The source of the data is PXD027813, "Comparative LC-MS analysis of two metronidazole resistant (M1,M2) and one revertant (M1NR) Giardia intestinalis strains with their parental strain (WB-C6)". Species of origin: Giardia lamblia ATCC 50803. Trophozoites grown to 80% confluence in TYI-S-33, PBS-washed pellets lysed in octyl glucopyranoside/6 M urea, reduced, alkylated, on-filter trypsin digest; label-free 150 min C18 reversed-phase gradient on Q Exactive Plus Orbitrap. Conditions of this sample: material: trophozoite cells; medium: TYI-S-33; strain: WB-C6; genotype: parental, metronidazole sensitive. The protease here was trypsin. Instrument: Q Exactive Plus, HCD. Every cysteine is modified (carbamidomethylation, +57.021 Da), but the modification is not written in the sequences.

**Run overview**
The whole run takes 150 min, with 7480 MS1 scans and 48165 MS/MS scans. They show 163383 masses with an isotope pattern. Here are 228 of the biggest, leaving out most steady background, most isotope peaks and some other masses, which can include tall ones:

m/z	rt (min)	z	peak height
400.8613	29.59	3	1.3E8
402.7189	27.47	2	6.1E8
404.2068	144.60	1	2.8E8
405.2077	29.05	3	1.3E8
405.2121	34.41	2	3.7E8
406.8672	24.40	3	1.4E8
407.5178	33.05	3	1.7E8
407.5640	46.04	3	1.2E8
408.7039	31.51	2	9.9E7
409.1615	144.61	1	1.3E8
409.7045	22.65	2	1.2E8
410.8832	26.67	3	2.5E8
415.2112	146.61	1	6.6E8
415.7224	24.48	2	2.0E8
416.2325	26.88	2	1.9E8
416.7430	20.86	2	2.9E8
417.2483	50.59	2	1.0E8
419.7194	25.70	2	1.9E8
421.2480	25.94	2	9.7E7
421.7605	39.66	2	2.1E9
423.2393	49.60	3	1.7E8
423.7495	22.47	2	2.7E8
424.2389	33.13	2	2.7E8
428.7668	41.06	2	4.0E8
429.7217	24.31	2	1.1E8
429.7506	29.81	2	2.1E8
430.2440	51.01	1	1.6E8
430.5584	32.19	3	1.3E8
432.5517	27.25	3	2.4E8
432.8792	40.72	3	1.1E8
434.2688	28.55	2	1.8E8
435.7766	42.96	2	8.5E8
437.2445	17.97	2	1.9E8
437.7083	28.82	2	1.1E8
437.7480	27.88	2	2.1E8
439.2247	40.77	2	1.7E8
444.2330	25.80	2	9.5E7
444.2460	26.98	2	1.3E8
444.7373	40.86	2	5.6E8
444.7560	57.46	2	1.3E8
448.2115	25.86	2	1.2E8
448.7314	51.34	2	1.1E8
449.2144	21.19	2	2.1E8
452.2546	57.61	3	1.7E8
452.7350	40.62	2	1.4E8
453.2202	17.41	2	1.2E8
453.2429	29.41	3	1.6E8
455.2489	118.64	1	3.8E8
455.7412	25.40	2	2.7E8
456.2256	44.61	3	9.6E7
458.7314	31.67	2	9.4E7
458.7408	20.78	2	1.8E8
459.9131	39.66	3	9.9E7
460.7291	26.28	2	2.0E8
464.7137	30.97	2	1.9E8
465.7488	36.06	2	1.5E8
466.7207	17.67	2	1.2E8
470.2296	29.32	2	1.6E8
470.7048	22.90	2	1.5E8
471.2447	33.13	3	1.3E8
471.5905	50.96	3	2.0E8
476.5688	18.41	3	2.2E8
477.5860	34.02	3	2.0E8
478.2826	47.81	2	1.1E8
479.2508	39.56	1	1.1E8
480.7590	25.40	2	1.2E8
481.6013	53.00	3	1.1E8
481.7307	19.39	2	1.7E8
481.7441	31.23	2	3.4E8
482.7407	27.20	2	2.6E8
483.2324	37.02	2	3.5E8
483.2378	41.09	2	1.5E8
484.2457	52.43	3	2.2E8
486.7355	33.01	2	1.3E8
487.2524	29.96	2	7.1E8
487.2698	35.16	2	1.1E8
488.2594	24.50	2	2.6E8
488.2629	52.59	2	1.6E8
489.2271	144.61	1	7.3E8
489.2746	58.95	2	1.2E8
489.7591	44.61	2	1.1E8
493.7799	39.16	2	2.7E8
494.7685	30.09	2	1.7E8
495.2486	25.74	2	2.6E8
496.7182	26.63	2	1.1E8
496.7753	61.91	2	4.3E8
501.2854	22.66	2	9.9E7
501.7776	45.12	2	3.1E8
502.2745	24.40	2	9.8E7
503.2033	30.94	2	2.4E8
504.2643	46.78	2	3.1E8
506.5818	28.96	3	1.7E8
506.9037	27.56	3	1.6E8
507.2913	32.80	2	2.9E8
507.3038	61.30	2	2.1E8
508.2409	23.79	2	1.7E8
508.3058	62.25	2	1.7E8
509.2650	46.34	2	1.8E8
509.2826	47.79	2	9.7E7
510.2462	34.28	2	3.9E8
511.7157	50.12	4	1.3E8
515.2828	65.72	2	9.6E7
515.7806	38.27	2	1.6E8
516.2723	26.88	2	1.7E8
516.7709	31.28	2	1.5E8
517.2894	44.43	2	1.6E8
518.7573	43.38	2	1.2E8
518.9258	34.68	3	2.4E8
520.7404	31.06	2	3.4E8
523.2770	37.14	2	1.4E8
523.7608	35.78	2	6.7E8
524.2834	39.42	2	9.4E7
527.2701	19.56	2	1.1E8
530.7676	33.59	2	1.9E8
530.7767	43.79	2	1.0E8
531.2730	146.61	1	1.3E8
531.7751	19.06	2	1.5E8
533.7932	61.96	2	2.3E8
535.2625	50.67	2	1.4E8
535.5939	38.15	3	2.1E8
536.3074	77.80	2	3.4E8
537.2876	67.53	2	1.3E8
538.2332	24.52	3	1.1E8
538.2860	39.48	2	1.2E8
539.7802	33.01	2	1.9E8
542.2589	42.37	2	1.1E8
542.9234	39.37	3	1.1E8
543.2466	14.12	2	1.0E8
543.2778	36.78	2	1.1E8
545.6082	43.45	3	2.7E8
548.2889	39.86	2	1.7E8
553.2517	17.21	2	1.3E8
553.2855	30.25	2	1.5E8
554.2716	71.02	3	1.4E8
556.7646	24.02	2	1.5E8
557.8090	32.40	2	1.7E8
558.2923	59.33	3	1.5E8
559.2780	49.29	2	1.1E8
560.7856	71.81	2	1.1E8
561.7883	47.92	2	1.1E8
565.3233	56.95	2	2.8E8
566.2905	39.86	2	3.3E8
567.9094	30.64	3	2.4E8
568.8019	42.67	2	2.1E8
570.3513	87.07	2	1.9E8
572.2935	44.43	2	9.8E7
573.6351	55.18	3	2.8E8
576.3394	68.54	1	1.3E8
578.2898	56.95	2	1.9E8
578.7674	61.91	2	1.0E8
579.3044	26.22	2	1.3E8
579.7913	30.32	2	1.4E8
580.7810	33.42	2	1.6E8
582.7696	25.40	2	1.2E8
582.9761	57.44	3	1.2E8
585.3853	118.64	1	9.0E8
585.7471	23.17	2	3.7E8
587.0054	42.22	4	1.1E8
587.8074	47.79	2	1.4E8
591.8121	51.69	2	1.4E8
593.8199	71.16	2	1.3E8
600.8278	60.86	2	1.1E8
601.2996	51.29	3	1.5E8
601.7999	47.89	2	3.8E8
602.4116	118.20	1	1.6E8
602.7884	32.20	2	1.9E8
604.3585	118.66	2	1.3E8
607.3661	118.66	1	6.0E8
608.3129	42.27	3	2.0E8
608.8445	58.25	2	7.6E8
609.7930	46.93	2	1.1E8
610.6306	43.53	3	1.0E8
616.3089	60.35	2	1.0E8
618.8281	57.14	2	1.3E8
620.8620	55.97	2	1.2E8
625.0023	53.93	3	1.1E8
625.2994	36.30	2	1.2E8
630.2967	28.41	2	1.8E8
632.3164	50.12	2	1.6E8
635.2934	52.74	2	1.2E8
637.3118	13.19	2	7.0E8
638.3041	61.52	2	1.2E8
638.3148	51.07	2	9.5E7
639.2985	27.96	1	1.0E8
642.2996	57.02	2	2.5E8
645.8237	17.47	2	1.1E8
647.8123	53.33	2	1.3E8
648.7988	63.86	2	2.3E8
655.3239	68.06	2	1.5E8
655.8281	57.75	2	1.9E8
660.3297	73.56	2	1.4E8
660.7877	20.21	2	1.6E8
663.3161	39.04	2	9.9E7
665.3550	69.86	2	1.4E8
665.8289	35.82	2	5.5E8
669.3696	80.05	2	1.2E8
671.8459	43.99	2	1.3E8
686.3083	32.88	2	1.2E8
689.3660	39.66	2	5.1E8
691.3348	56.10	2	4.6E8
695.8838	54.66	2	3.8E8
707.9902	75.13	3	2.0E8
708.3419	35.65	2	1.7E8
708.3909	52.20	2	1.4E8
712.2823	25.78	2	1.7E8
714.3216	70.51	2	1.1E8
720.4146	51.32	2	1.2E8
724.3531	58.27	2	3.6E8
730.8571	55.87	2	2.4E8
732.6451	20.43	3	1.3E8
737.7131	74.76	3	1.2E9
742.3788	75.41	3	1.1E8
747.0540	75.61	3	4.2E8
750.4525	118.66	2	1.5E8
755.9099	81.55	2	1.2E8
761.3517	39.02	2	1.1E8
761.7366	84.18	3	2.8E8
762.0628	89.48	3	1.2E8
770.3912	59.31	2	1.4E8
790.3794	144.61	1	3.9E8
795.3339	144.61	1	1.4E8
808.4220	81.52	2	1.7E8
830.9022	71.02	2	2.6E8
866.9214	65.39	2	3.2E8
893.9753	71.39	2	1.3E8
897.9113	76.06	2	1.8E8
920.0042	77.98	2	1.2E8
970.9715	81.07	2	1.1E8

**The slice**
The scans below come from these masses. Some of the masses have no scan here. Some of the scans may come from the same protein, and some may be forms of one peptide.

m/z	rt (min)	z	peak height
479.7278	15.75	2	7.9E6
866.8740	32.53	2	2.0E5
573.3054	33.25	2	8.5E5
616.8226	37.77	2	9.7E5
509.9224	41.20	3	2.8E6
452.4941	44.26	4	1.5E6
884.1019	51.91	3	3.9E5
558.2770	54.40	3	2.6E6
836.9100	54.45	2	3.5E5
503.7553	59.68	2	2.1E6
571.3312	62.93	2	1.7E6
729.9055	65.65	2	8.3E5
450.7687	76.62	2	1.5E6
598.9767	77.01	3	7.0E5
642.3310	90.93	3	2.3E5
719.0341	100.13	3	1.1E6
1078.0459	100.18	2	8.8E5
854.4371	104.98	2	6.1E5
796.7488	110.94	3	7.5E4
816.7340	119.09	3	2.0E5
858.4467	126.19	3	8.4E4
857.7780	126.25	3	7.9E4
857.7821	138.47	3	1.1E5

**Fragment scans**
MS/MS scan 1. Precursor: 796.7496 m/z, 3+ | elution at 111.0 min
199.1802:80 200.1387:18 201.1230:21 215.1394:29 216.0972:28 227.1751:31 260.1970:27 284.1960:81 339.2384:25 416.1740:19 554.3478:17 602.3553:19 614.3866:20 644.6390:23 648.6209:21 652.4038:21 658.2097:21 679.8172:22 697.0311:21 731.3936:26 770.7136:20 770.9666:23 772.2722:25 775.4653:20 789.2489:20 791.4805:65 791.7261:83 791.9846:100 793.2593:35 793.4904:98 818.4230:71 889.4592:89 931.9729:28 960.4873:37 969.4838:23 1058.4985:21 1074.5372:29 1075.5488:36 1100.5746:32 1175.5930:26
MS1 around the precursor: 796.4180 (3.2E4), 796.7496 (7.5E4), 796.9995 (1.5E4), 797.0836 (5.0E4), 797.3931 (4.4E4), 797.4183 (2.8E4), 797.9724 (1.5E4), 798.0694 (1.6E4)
Ions assigned: {"y2 +IK": 260.1970, "y5 +LND": 602.3553, "y6 +E": 731.3936, "y7 +S": 818.4230, "y8 +A": 889.4592, "y9 +A": 960.4873, "y10 +N": 1074.5372, "y11 +T": 1175.5930, "b2 +LI": 227.1751, "b3 +G": 284.1960, "b11": 1100.5746, "b10-H2O": 969.4838, "a2": 199.1802, "y10 isotope": 1075.5488}
Best candidate: LIGMPEGTTSILTNAASELNDIK
How sure: 0.99
From: LisH domain-containing protein (GL50803_002864, A0A644FAB8)

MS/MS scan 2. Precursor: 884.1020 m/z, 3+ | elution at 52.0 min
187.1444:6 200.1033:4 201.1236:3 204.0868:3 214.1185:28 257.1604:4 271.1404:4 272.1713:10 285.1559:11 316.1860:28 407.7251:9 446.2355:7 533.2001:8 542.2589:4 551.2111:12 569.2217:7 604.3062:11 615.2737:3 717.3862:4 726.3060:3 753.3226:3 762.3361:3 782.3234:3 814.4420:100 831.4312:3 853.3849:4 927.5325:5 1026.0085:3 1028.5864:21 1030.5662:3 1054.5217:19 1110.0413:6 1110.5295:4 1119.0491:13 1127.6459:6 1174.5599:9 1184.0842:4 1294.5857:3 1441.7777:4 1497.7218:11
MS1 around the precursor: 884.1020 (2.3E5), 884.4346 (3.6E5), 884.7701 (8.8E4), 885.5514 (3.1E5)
Ions assigned: {"y4": 446.2355, "y6 +SA": 604.3062, "y7 +I": 717.3862, "y8 +P": 814.4420, "y8 2+": 407.7251, "y9 +I": 927.5325, "y10 +T": 1028.5864, "y11 +V": 1127.6459, "y14 +DQA": 1441.7777, "y20 2+": 1026.0085, "y21 2+ +G": 1054.5217, "y22 2+ +E": 1119.0491, "b3 +AAA": 214.1185, "b4 +A": 285.1559, "b6 +QE": 542.2589, "b15 2+": 726.3060, "y22-H2O 2+": 1110.0413, "y22-NH3 2+": 1110.5295, "y23-NH3 2+": 1174.5599, "b16-NH3 2+": 753.3226, "b18-NH3 2+": 853.3849, "a4": 257.1604, "int. AQ": 200.1033, "int. VT": 201.1236, "int. AAQ": 271.1404}
Best candidate: AAAAQEGSAADQHDQAVTIPISASPSR isolated at M+1
How sure: 0.99
From: protein-tyrosine-phosphatase (GL50803_009270, A8BAI9)

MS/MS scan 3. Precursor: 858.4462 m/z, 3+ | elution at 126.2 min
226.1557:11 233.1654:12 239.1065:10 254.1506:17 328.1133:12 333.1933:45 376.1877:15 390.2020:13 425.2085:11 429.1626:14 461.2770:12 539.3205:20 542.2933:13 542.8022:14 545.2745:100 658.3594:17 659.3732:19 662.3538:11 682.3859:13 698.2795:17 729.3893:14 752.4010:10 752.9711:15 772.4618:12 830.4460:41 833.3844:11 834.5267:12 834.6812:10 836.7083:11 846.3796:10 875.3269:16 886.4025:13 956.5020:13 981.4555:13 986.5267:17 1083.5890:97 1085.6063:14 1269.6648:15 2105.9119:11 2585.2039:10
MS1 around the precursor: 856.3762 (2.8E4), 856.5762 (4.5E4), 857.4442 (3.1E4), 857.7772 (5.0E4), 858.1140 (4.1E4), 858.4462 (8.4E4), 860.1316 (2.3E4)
Ions assigned: {"y2 +WK": 333.1933, "y4 +PD": 545.2745, "y5 +L": 658.3594, "y6 +A": 729.3893, "y7 +T": 830.4460, "y9 +GV": 986.5267, "y10 +P": 1083.5890, "y10 2+": 542.2933, "y11 +W": 1269.6648, "b3 +IFE": 390.2020, "b6 +VLG": 659.3732, "b7 +L": 772.4618, "a2": 233.1654, "int. PGV": 254.1506, "int. PDD": 328.1133, "int. FEV": 376.1877, "int. PDDT": 429.1626, "int. PGVTAL": 539.3205}
Best candidate: IFEVLGLPDDTTWPGVTALPDWK isolated at M+3
How sure: 0.99
From: cyclin-dependent kinase (GL50803_008037, A8BZ95)

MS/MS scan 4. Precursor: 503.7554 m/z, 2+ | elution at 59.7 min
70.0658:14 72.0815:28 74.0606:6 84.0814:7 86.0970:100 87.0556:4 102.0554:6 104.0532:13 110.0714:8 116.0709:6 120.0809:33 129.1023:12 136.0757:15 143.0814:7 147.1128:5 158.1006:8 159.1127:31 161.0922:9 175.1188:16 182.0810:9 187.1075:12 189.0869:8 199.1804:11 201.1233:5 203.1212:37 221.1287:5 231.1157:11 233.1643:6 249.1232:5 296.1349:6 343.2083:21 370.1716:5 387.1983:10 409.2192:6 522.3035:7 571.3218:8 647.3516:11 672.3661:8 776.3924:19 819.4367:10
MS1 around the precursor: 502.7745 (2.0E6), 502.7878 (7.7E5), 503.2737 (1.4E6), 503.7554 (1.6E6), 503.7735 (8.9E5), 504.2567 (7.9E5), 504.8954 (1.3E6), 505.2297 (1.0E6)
Ions assigned: {"y1 +R": 175.1188, "y3 +PD": 387.1983, "y5 +FI": 647.3516, "y6 +E": 776.3924, "b2 +MV": 231.1157, "y3-NH3": 370.1716, "a2": 203.1212, "Imm-P": 70.0658, "Imm-V": 72.0815, "Imm-L/I": 86.0970, "Imm-E": 102.0554, "Imm-M": 104.0532, "Imm-F": 120.0809}
Best candidate: MVEFIPDR
How sure: 0.99
From: protein-tyrosine-phosphatase (GL50803_009270, A8BAI9)

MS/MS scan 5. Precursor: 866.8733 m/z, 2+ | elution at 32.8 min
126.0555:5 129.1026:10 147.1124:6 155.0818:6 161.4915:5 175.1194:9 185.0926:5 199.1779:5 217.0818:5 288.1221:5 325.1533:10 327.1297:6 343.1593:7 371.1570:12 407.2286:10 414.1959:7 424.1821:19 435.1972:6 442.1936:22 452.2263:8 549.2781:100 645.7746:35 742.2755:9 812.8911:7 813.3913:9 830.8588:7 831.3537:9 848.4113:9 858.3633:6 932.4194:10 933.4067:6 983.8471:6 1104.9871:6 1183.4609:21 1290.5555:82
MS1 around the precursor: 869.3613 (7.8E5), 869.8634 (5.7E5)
Ions assigned: nothing assigned
Best candidate: not identified

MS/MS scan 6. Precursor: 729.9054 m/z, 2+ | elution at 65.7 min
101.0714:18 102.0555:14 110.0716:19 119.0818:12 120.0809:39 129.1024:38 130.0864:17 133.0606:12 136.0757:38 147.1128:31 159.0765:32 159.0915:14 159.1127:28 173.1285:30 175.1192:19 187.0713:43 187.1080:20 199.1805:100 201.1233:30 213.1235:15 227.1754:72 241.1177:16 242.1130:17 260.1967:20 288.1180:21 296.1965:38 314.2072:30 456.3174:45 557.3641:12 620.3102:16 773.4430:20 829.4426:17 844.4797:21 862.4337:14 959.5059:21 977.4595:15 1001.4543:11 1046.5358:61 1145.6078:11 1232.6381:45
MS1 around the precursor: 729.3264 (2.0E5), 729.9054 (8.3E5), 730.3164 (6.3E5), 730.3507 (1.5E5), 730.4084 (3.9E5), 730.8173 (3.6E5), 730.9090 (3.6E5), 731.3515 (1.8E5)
Ions assigned: {"y1 +K": 147.1128, "y2 +L": 260.1967, "y4 +PV": 456.3174, "y5 +T": 557.3641, "y7 +SE": 773.4430, "y8 +A": 844.4797, "y9 +D": 959.5059, "y10 +S": 1046.5358, "y11 +V": 1145.6078, "y12 +S": 1232.6381, "b2 +LL": 227.1754, "b3 +S": 314.2072, "y1-H2O": 129.1024, "y1-NH3": 130.0864, "b3-H2O": 296.1965, "a2": 199.1805, "int. AS": 159.0765, "int. SV-CO": 159.1127, "int. LS-CO": 173.1285, "int. DA": 187.0713, "int. SV": 187.1080, "int. LS": 201.1233, "int. ASE": 288.1180, "Imm-E": 102.0555}
Best candidate: LLSVSDASETPVLK
How sure: 0.99
From: cyclin-dependent kinase (GL50803_008037, A8BZ95)

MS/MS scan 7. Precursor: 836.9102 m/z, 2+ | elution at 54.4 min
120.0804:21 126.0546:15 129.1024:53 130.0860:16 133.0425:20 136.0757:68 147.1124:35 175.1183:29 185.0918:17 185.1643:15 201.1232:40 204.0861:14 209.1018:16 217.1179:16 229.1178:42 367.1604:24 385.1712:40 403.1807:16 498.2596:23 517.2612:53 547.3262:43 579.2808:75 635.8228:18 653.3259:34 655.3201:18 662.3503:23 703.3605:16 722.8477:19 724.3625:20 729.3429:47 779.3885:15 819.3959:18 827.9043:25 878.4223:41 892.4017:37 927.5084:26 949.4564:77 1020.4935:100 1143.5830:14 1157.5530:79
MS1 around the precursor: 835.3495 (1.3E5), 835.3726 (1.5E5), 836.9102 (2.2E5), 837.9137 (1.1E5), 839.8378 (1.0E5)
Ions assigned: {"y1 +R": 175.1183, "y5": 547.3262, "y6 +D": 662.3503, "y8 +TD": 878.4223, "y9 +A": 949.4564, "y10 +A": 1020.4935, "y11 +H": 1157.5530, "y11 2+": 579.2808, "y12 2+ +I": 635.8228, "y14 2+ +SS": 722.8477, "y15 2+ +I": 779.3885, "b2 +DI": 229.1178, "b4 +SS": 403.1807, "b6 +IH": 653.3259, "b7 +A": 724.3625, "b4-H2O": 385.1712, "b5-H2O": 498.2596, "a2": 201.1232, "prec-H2O 2+": 827.9043, "int. HA": 209.1018}
Best candidate: DISSIHAATDDAISTR
How sure: 0.99
From: LisH domain-containing protein (GL50803_002864, A0A644FAB8)

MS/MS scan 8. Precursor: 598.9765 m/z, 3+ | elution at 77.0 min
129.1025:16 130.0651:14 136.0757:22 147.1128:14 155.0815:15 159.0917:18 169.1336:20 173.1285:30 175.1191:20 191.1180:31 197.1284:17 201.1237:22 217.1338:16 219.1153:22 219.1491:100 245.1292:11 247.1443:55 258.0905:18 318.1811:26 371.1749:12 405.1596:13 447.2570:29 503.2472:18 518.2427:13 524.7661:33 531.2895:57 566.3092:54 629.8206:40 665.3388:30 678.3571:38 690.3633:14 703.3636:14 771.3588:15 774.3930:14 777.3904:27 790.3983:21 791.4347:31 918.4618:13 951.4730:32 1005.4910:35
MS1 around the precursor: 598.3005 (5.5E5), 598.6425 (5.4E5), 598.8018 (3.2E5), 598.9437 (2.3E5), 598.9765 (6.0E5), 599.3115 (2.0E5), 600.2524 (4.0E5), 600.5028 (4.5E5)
Ions assigned: {"y1 +R": 175.1191, "y4 +PFF": 566.3092, "y5 +H": 703.3636, "y6 +S": 790.3983, "y7 +Q": 918.4618, "y8 +S": 1005.4910, "y8 2+": 503.2472, "y11 2+ +GPV": 629.8206, "y12 2+ +A": 665.3388, "y14 2+ +AF": 774.3930, "b2 +FV": 247.1443, "b3 +A": 318.1811, "b7": 690.3633, "a2": 219.1491, "int. GP": 155.0815, "int. PV-CO": 169.1336, "int. AF-CO": 191.1180, "int. PV": 197.1284, "int. PF-CO": 217.1338, "int. AF": 219.1153, "int. PF": 245.1292}
Best candidate: FVAFAGPVSQSHPFFR isolated at M+1
How sure: 0.99
From: protein-tyrosine-phosphatase (GL50803_009270, A8BAI9)

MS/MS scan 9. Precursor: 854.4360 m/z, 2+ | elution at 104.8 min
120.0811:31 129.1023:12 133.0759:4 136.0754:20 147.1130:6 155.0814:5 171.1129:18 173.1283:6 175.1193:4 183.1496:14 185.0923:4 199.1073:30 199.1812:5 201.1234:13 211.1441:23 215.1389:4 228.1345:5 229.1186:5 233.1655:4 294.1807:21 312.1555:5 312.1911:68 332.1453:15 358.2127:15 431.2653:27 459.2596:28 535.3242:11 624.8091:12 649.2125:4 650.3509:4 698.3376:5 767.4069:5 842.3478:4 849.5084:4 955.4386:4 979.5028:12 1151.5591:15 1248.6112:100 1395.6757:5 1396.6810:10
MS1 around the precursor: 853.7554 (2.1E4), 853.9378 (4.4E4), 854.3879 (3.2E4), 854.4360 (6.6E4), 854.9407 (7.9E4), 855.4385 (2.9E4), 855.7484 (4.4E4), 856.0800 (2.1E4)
Ions assigned: {"y1 +K": 147.1130, "y2 +F": 294.1807, "y4 +QL": 535.3242, "y5 +D": 650.3509, "y8 +SEI": 979.5028, "y10 +GD": 1151.5591, "y11 +P": 1248.6112, "y11 2+": 624.8091, "y12 +F": 1395.6757, "y12 2+": 698.3376, "b2 +TP": 199.1073, "b3 +L": 312.1911, "b4 +F": 459.2596, "y1-H2O": 129.1023, "a2": 171.1129, "a4": 431.2653, "int. PG": 155.0814, "int. PL-CO": 183.1496, "int. ID-CO": 201.1234, "int. PL": 211.1441, "int. ID": 229.1186, "int. PLF": 358.2127, "Imm-F": 120.0811, "y12 isotope": 1396.6810}
Best candidate: TPLFPGDSEIDQLFK isolated at M+1
How sure: 0.99
From: cyclin-dependent kinase (GL50803_008037, A8BZ95)

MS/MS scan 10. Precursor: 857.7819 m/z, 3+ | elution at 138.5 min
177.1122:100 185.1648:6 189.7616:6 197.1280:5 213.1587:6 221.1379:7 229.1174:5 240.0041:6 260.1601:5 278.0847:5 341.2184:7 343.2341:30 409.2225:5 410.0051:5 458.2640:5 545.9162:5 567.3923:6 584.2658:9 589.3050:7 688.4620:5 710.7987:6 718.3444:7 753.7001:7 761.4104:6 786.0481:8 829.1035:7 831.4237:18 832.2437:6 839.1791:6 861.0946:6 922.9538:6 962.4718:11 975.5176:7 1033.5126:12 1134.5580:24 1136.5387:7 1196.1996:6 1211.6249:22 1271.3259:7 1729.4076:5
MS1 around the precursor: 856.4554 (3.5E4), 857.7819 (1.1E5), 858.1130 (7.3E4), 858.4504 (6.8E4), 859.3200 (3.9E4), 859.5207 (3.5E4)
Ions assigned: {"y3 +PVK": 343.2341, "y4 +D": 458.2640, "y5 +M": 589.3050, "y6 +E": 718.3444, "y7 +L": 831.4237, "y8 +M": 962.4718, "y9 +A": 1033.5126, "y10 +T": 1134.5580, "b2 +VL": 213.1587, "b4 +GA": 341.2184, "b6 +LL": 567.3923, "b12": 1211.6249, "a2": 185.1648}
Best candidate: VLGALLDDEGLDLLTAMLEMDPVK
How sure: 0.99
From: cyclin-dependent kinase (GL50803_008037, A8BZ95)

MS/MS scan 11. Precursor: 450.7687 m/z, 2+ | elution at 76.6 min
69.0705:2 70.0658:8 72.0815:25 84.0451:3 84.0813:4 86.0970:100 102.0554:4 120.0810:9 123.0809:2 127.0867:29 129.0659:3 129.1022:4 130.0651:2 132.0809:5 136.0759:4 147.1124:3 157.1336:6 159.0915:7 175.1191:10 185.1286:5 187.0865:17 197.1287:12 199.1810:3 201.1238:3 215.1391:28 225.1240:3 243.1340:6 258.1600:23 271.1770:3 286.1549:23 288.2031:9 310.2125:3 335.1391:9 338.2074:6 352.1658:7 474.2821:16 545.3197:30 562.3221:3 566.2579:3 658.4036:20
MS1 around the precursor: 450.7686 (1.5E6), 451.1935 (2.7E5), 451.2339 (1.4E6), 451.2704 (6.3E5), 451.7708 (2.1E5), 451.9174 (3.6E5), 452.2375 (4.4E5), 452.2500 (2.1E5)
Ions assigned: {"y1 +R": 175.1191, "y2 +L": 288.2031, "y3 +W": 474.2821, "y4 +A": 545.3197, "y5 +I": 658.4036, "b2 +EI": 243.1340, "y2-NH3": 271.1770, "b2-H2O": 225.1240, "b3-H2O": 338.2074, "a1": 102.0554, "a2": 215.1391, "int. IA-CO": 157.1336, "int. IA": 185.1286, "Imm-E-H2O": 84.0451, "Imm-L/I": 86.0970, "Imm-W": 159.0915}
Best candidate: EIIAWLR
How sure: 0.99
From: protein-tyrosine-phosphatase (GL50803_009270, A8BAI9)

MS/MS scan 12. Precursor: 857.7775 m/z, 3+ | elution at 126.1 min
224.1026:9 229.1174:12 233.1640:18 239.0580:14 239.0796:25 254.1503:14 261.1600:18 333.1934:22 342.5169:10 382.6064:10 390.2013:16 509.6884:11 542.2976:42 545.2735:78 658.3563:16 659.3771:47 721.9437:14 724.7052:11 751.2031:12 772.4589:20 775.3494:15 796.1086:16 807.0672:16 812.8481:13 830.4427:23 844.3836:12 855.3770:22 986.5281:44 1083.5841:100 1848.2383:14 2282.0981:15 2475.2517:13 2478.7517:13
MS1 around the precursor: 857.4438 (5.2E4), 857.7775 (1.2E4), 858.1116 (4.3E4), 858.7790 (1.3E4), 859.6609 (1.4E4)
Ions assigned: {"y2 +WK": 333.1934, "y4 +PD": 545.2735, "y5 +L": 658.3563, "y7 +TA": 830.4427, "y9 +GV": 986.5281, "y10 +P": 1083.5841, "y10 2+": 542.2976, "b2 +IF": 261.1600, "b3 +E": 390.2013, "b6 +VLG": 659.3771, "b7 +L": 772.4589, "a2": 233.1640, "int. EV": 229.1174, "int. PGV": 254.1503}
Best candidate: IFEVLGLPDDTTWPGVTALPDWK isolated at M+1
How sure: 0.90
From: cyclin-dependent kinase (GL50803_008037, A8BZ95)

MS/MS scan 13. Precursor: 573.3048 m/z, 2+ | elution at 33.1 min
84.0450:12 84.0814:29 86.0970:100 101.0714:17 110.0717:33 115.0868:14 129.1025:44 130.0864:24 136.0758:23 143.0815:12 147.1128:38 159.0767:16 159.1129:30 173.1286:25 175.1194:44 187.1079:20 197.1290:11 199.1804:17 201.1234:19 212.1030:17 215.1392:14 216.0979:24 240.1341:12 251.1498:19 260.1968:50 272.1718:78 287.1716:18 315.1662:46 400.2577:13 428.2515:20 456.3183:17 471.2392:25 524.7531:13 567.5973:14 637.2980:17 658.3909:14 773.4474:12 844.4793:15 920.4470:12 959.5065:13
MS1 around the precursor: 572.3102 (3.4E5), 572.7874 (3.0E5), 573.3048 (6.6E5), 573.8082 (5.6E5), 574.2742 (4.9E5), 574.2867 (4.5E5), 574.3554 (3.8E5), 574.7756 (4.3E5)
Relative to scan 6, this peptide measures about 313.20 Da lighter. The peaks in common include scan 6's y1, y2, y4, y7, y8 and y9.
Ions assigned: {"y1 +K": 147.1128, "y2 +L": 260.1968, "y4 +PV": 456.3183, "y7 +SET": 773.4474, "y8 +A": 844.4793, "y9 +D": 959.5065, "b2 +VS": 187.1079, "y1-H2O": 129.1025, "y1-NH3": 130.0864, "a2": 159.1129, "Imm-E-H2O": 84.0450, "Imm-K-NH3": 84.0814, "Imm-L/I": 86.0970}
Best candidate: VSDASETPVLK
How sure: 0.99
From: cyclin-dependent kinase (GL50803_008037, A8BZ95)

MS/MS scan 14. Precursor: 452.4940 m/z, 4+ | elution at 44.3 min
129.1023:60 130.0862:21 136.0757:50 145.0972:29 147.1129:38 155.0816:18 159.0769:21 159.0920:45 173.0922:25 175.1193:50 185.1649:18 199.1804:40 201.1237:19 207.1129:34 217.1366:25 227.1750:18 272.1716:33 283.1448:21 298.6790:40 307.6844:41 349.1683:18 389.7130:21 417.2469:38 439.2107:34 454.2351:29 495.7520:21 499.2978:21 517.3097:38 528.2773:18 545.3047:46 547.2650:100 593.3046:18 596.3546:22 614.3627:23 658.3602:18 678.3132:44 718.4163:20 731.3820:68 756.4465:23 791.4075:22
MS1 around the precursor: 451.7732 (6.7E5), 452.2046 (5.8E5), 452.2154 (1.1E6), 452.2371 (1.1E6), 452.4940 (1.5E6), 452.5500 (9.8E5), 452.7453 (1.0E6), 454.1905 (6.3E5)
Ions assigned: {"y1 +R": 175.1193, "y5": 517.3097, "y6 +P": 614.3627, "y6 2+": 307.6844, "b6 2+": 389.7130, "b7 2+ +E": 454.2351, "b9 2+ +EG": 547.2650, "y5-H2O": 499.2978, "y6-H2O": 596.3546, "y6-H2O 2+": 298.6790}
Best candidate: IRLEHEEEGVPGTAIR isolated at M+1
How sure: 0.90
From: cyclin-dependent kinase (GL50803_008037, A8BZ95)

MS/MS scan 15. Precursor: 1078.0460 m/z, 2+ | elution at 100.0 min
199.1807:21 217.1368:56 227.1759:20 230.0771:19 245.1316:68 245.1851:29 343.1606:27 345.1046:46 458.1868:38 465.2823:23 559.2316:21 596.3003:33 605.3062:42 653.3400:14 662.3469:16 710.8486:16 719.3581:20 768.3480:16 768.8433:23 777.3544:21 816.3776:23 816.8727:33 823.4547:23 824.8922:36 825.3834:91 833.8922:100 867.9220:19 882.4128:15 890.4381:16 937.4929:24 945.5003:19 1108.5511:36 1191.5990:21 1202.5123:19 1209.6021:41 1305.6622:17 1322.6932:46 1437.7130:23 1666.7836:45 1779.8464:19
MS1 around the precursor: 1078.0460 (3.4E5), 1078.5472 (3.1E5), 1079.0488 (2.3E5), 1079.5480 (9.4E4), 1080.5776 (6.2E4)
Ions assigned: {"y2 +LI": 245.1851, "b2 +II": 227.1759, "b4 +TH": 465.2823, "b7 +PNF": 823.4547, "b8 +N": 937.4929, "b10 +GN": 1108.5511, "b11 +T": 1209.6021, "b11 2+": 605.3062, "b12 +L": 1322.6932, "b13 +D": 1437.7130, "b13 2+": 719.3581, "b15 +ND": 1666.7836, "b15 2+": 833.8922, "b16 +I": 1779.8464, "b16 2+": 890.4381, "y7-NH3": 816.3776, "b11-H2O": 1191.5990, "b11-H2O 2+": 596.3003, "b12-NH3": 1305.6622, "b12-NH3 2+": 653.3400, "b13-NH3 2+": 710.8486, "b15-H2O 2+": 824.8922, "b15-NH3 2+": 825.3834, "a2": 199.1807, "int. IM-CO": 217.1368, "int. DN": 230.0771, "int. IM": 245.1316, "int. LDN": 343.1606, "int. DND": 345.1046, "int. LDND": 458.1868}
Best candidate: IITHPNFNGNTLDNDIMLI
How sure: 0.99
From: Trypsin (P00761, Sus scrofa), a common contaminant

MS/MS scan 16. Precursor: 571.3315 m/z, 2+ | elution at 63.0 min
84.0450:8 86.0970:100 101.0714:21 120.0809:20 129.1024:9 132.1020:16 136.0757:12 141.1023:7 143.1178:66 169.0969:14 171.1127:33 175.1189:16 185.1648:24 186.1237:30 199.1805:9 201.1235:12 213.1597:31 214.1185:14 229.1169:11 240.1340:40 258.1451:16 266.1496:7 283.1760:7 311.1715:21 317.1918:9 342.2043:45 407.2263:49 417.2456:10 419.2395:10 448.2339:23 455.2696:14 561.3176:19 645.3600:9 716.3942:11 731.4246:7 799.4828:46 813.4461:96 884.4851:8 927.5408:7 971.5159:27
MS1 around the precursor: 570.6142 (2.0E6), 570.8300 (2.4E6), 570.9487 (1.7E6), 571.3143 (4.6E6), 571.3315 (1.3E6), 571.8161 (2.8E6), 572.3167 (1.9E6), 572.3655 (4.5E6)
Ions assigned: {"y1 +R": 175.1189, "y3 +PF": 419.2395, "y7": 799.4828, "y8 +Q": 927.5408, "b2 +NV": 214.1185, "a2": 186.1237, "Imm-Q-NH3": 84.0450, "Imm-L/I": 86.0970, "Imm-Q": 101.0714, "Imm-F": 120.0809}
Best candidate: NVQPALVPFR isolated at M+1
How sure: 0.60
Other candidates: something else (confidence 0.40)
From: protein-tyrosine-phosphatase (GL50803_009270, A8BAI9), if the peptide is right

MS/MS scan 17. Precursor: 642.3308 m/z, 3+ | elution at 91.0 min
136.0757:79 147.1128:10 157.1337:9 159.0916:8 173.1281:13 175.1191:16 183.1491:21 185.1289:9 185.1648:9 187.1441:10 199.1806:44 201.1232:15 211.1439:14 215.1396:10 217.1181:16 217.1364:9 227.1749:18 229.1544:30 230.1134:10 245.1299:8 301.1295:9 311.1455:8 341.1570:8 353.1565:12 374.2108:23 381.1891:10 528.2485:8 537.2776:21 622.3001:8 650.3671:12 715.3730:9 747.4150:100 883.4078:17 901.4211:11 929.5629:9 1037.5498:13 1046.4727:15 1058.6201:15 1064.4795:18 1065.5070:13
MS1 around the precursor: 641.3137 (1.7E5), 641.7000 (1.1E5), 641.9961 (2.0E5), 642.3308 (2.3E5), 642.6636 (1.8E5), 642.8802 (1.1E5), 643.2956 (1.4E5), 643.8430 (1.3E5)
Ions assigned: {"y1 +R": 175.1191, "y4 +FQS": 537.2776, "y5 +L": 650.3671, "y6 +P": 747.4150, "y6 2+": 374.2108, "b2 +YH": 301.1295, "b8": 901.4211, "b9 +Y": 1064.4795, "b8-H2O": 883.4078, "b9-H2O": 1046.4727, "int. IP-CO": 183.1491, "int. IP": 211.1439, "int. PF": 245.1299, "Imm-Y": 136.0757}
Best candidate: YHPFTPASYIPLFQSR isolated at M+1
How sure: 0.90
From: protein-tyrosine-phosphatase (GL50803_009270, A8BAI9)

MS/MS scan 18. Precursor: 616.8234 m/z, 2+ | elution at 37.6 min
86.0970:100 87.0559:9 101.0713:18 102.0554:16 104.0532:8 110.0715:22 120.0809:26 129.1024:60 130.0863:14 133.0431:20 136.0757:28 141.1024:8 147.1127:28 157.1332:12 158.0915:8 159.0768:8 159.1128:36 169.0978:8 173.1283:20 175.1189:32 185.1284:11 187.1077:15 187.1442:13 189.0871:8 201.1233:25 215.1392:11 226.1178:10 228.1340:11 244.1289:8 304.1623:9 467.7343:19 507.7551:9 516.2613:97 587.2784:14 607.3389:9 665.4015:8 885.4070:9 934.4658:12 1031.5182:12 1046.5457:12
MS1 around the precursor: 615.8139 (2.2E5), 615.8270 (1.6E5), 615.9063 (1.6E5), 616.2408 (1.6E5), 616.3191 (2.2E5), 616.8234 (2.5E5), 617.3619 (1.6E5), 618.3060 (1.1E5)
Ions assigned: {"y1 +K": 147.1127, "y10": 1046.5457, "b2 +SV": 187.1077, "y1-H2O": 129.1024, "y1-NH3": 130.0863, "b2-H2O": 169.0978, "a2": 159.1128, "Imm-L/I": 86.0970, "Imm-E": 102.0554}
Best candidate: SVSDASETPVLK
How sure: 0.40
Other candidates: something else (confidence 0.60)
From: cyclin-dependent kinase (GL50803_008037, A8BZ95), if the peptide is right

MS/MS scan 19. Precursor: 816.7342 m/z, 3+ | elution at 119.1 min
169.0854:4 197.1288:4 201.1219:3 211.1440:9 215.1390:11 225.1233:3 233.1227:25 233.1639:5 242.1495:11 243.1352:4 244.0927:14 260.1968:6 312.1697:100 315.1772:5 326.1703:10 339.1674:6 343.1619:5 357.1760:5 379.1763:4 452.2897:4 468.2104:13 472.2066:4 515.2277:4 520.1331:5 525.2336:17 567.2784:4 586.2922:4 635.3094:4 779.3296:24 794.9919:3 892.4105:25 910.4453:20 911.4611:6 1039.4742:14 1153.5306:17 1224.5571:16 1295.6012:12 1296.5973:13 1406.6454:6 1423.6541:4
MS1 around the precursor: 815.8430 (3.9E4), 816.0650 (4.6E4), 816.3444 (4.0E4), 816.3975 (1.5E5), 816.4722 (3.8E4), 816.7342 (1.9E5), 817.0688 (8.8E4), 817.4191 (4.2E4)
Ions assigned: {"y2 +LK": 260.1968, "y6": 779.3296, "y7 +I": 892.4105, "y8 +F": 1039.4742, "y9 +N": 1153.5306, "y10 +A": 1224.5571, "y11 +A": 1295.6012, "y12 +Q": 1423.6541, "b2 +EL": 243.1352, "b3 +N": 357.1760, "b8": 910.4453, "y12-NH3": 1406.6454, "b2-H2O": 225.1233, "b3-H2O": 339.1674, "b4-H2O": 468.2104, "b5-H2O": 567.2784, "a2": 215.1390, "int. PL": 211.1440, "int. LQ": 242.1495, "int. NE": 244.0927, "int. DPL": 326.1703, "int. NEV": 343.1619, "int. PLLQ": 452.2897, "int. CDED": 520.1331, "y11 isotope": 1296.5973}
Best candidate: ELNEVDPLLQAANFICDEDLK isolated at M+2
How sure: 0.99
From: LisH domain-containing protein (GL50803_002864, A0A644FAB8)

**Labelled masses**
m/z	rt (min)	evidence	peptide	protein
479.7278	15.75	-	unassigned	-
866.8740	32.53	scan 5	unassigned	-
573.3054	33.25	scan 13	VSDASETPVLK	cyclin-dependent kinase (A8BZ95)
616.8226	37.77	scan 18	SVSDASETPVLK (only a guess)	cyclin-dependent kinase (A8BZ95), if the peptide is right
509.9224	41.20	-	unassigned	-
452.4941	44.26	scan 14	IRLEHEEEGVPGTAIR isolated at M+1	cyclin-dependent kinase (A8BZ95)
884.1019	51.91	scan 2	AAAAQEGSAADQHDQAVTIPISASPSR isolated at M+1	protein-tyrosine-phosphatase (A8BAI9)
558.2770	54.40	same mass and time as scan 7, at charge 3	DISSIHAATDDAISTR	LisH domain-containing protein (A0A644FAB8)
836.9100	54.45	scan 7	DISSIHAATDDAISTR	LisH domain-containing protein (A0A644FAB8)
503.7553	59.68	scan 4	MVEFIPDR	protein-tyrosine-phosphatase (A8BAI9)
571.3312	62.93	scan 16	NVQPALVPFR isolated at M+1 (uncertain)	protein-tyrosine-phosphatase (A8BAI9), if the peptide is right
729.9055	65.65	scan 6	LLSVSDASETPVLK	cyclin-dependent kinase (A8BZ95)
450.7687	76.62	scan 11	EIIAWLR	protein-tyrosine-phosphatase (A8BAI9)
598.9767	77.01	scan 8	FVAFAGPVSQSHPFFR isolated at M+1	protein-tyrosine-phosphatase (A8BAI9)
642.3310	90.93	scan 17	YHPFTPASYIPLFQSR isolated at M+1	protein-tyrosine-phosphatase (A8BAI9)
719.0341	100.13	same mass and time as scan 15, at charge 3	IITHPNFNGNTLDNDIMLI	Trypsin (P00761) of Sus scrofa, a contaminant
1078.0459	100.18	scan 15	IITHPNFNGNTLDNDIMLI	Trypsin (P00761) of Sus scrofa, a contaminant
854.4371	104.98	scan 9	TPLFPGDSEIDQLFK isolated at M+1	cyclin-dependent kinase (A8BZ95)
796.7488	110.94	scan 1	LIGMPEGTTSILTNAASELNDIK	LisH domain-containing protein (A0A644FAB8)
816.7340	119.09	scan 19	ELNEVDPLLQAANFICDEDLK isolated at M+2	LisH domain-containing protein (A0A644FAB8)
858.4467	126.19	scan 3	IFEVLGLPDDTTWPGVTALPDWK isolated at M+3	cyclin-dependent kinase (A8BZ95)
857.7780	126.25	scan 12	IFEVLGLPDDTTWPGVTALPDWK isolated at M+1	cyclin-dependent kinase (A8BZ95)
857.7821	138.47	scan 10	VLGALLDDEGLDLLTAMLEMDPVK	cyclin-dependent kinase (A8BZ95)

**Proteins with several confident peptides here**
- Scans 1, 7 and 19: 3 peptides of LisH domain-containing protein (GL50803_002864, A0A644FAB8). These scans cover residues 42-62 and 422-460 of its 536 residues.
- Scans 2, 4, 8, 11 and 17: 5 peptides of protein-tyrosine-phosphatase (GL50803_009270, A8BAI9). These scans cover residues 7-14, 184-215, 299-305 and 335-361 of its 610 residues. Scan 16 may belong here too.
- Scans 3, 6, 9, 10, 12, 13 and 14: 6 peptides of cyclin-dependent kinase (GL50803_008037, A8BZ95). These scans cover residues 46-61, 143-156, 214-251 and 265-288 of its 308 residues. Scan 18 may belong here too.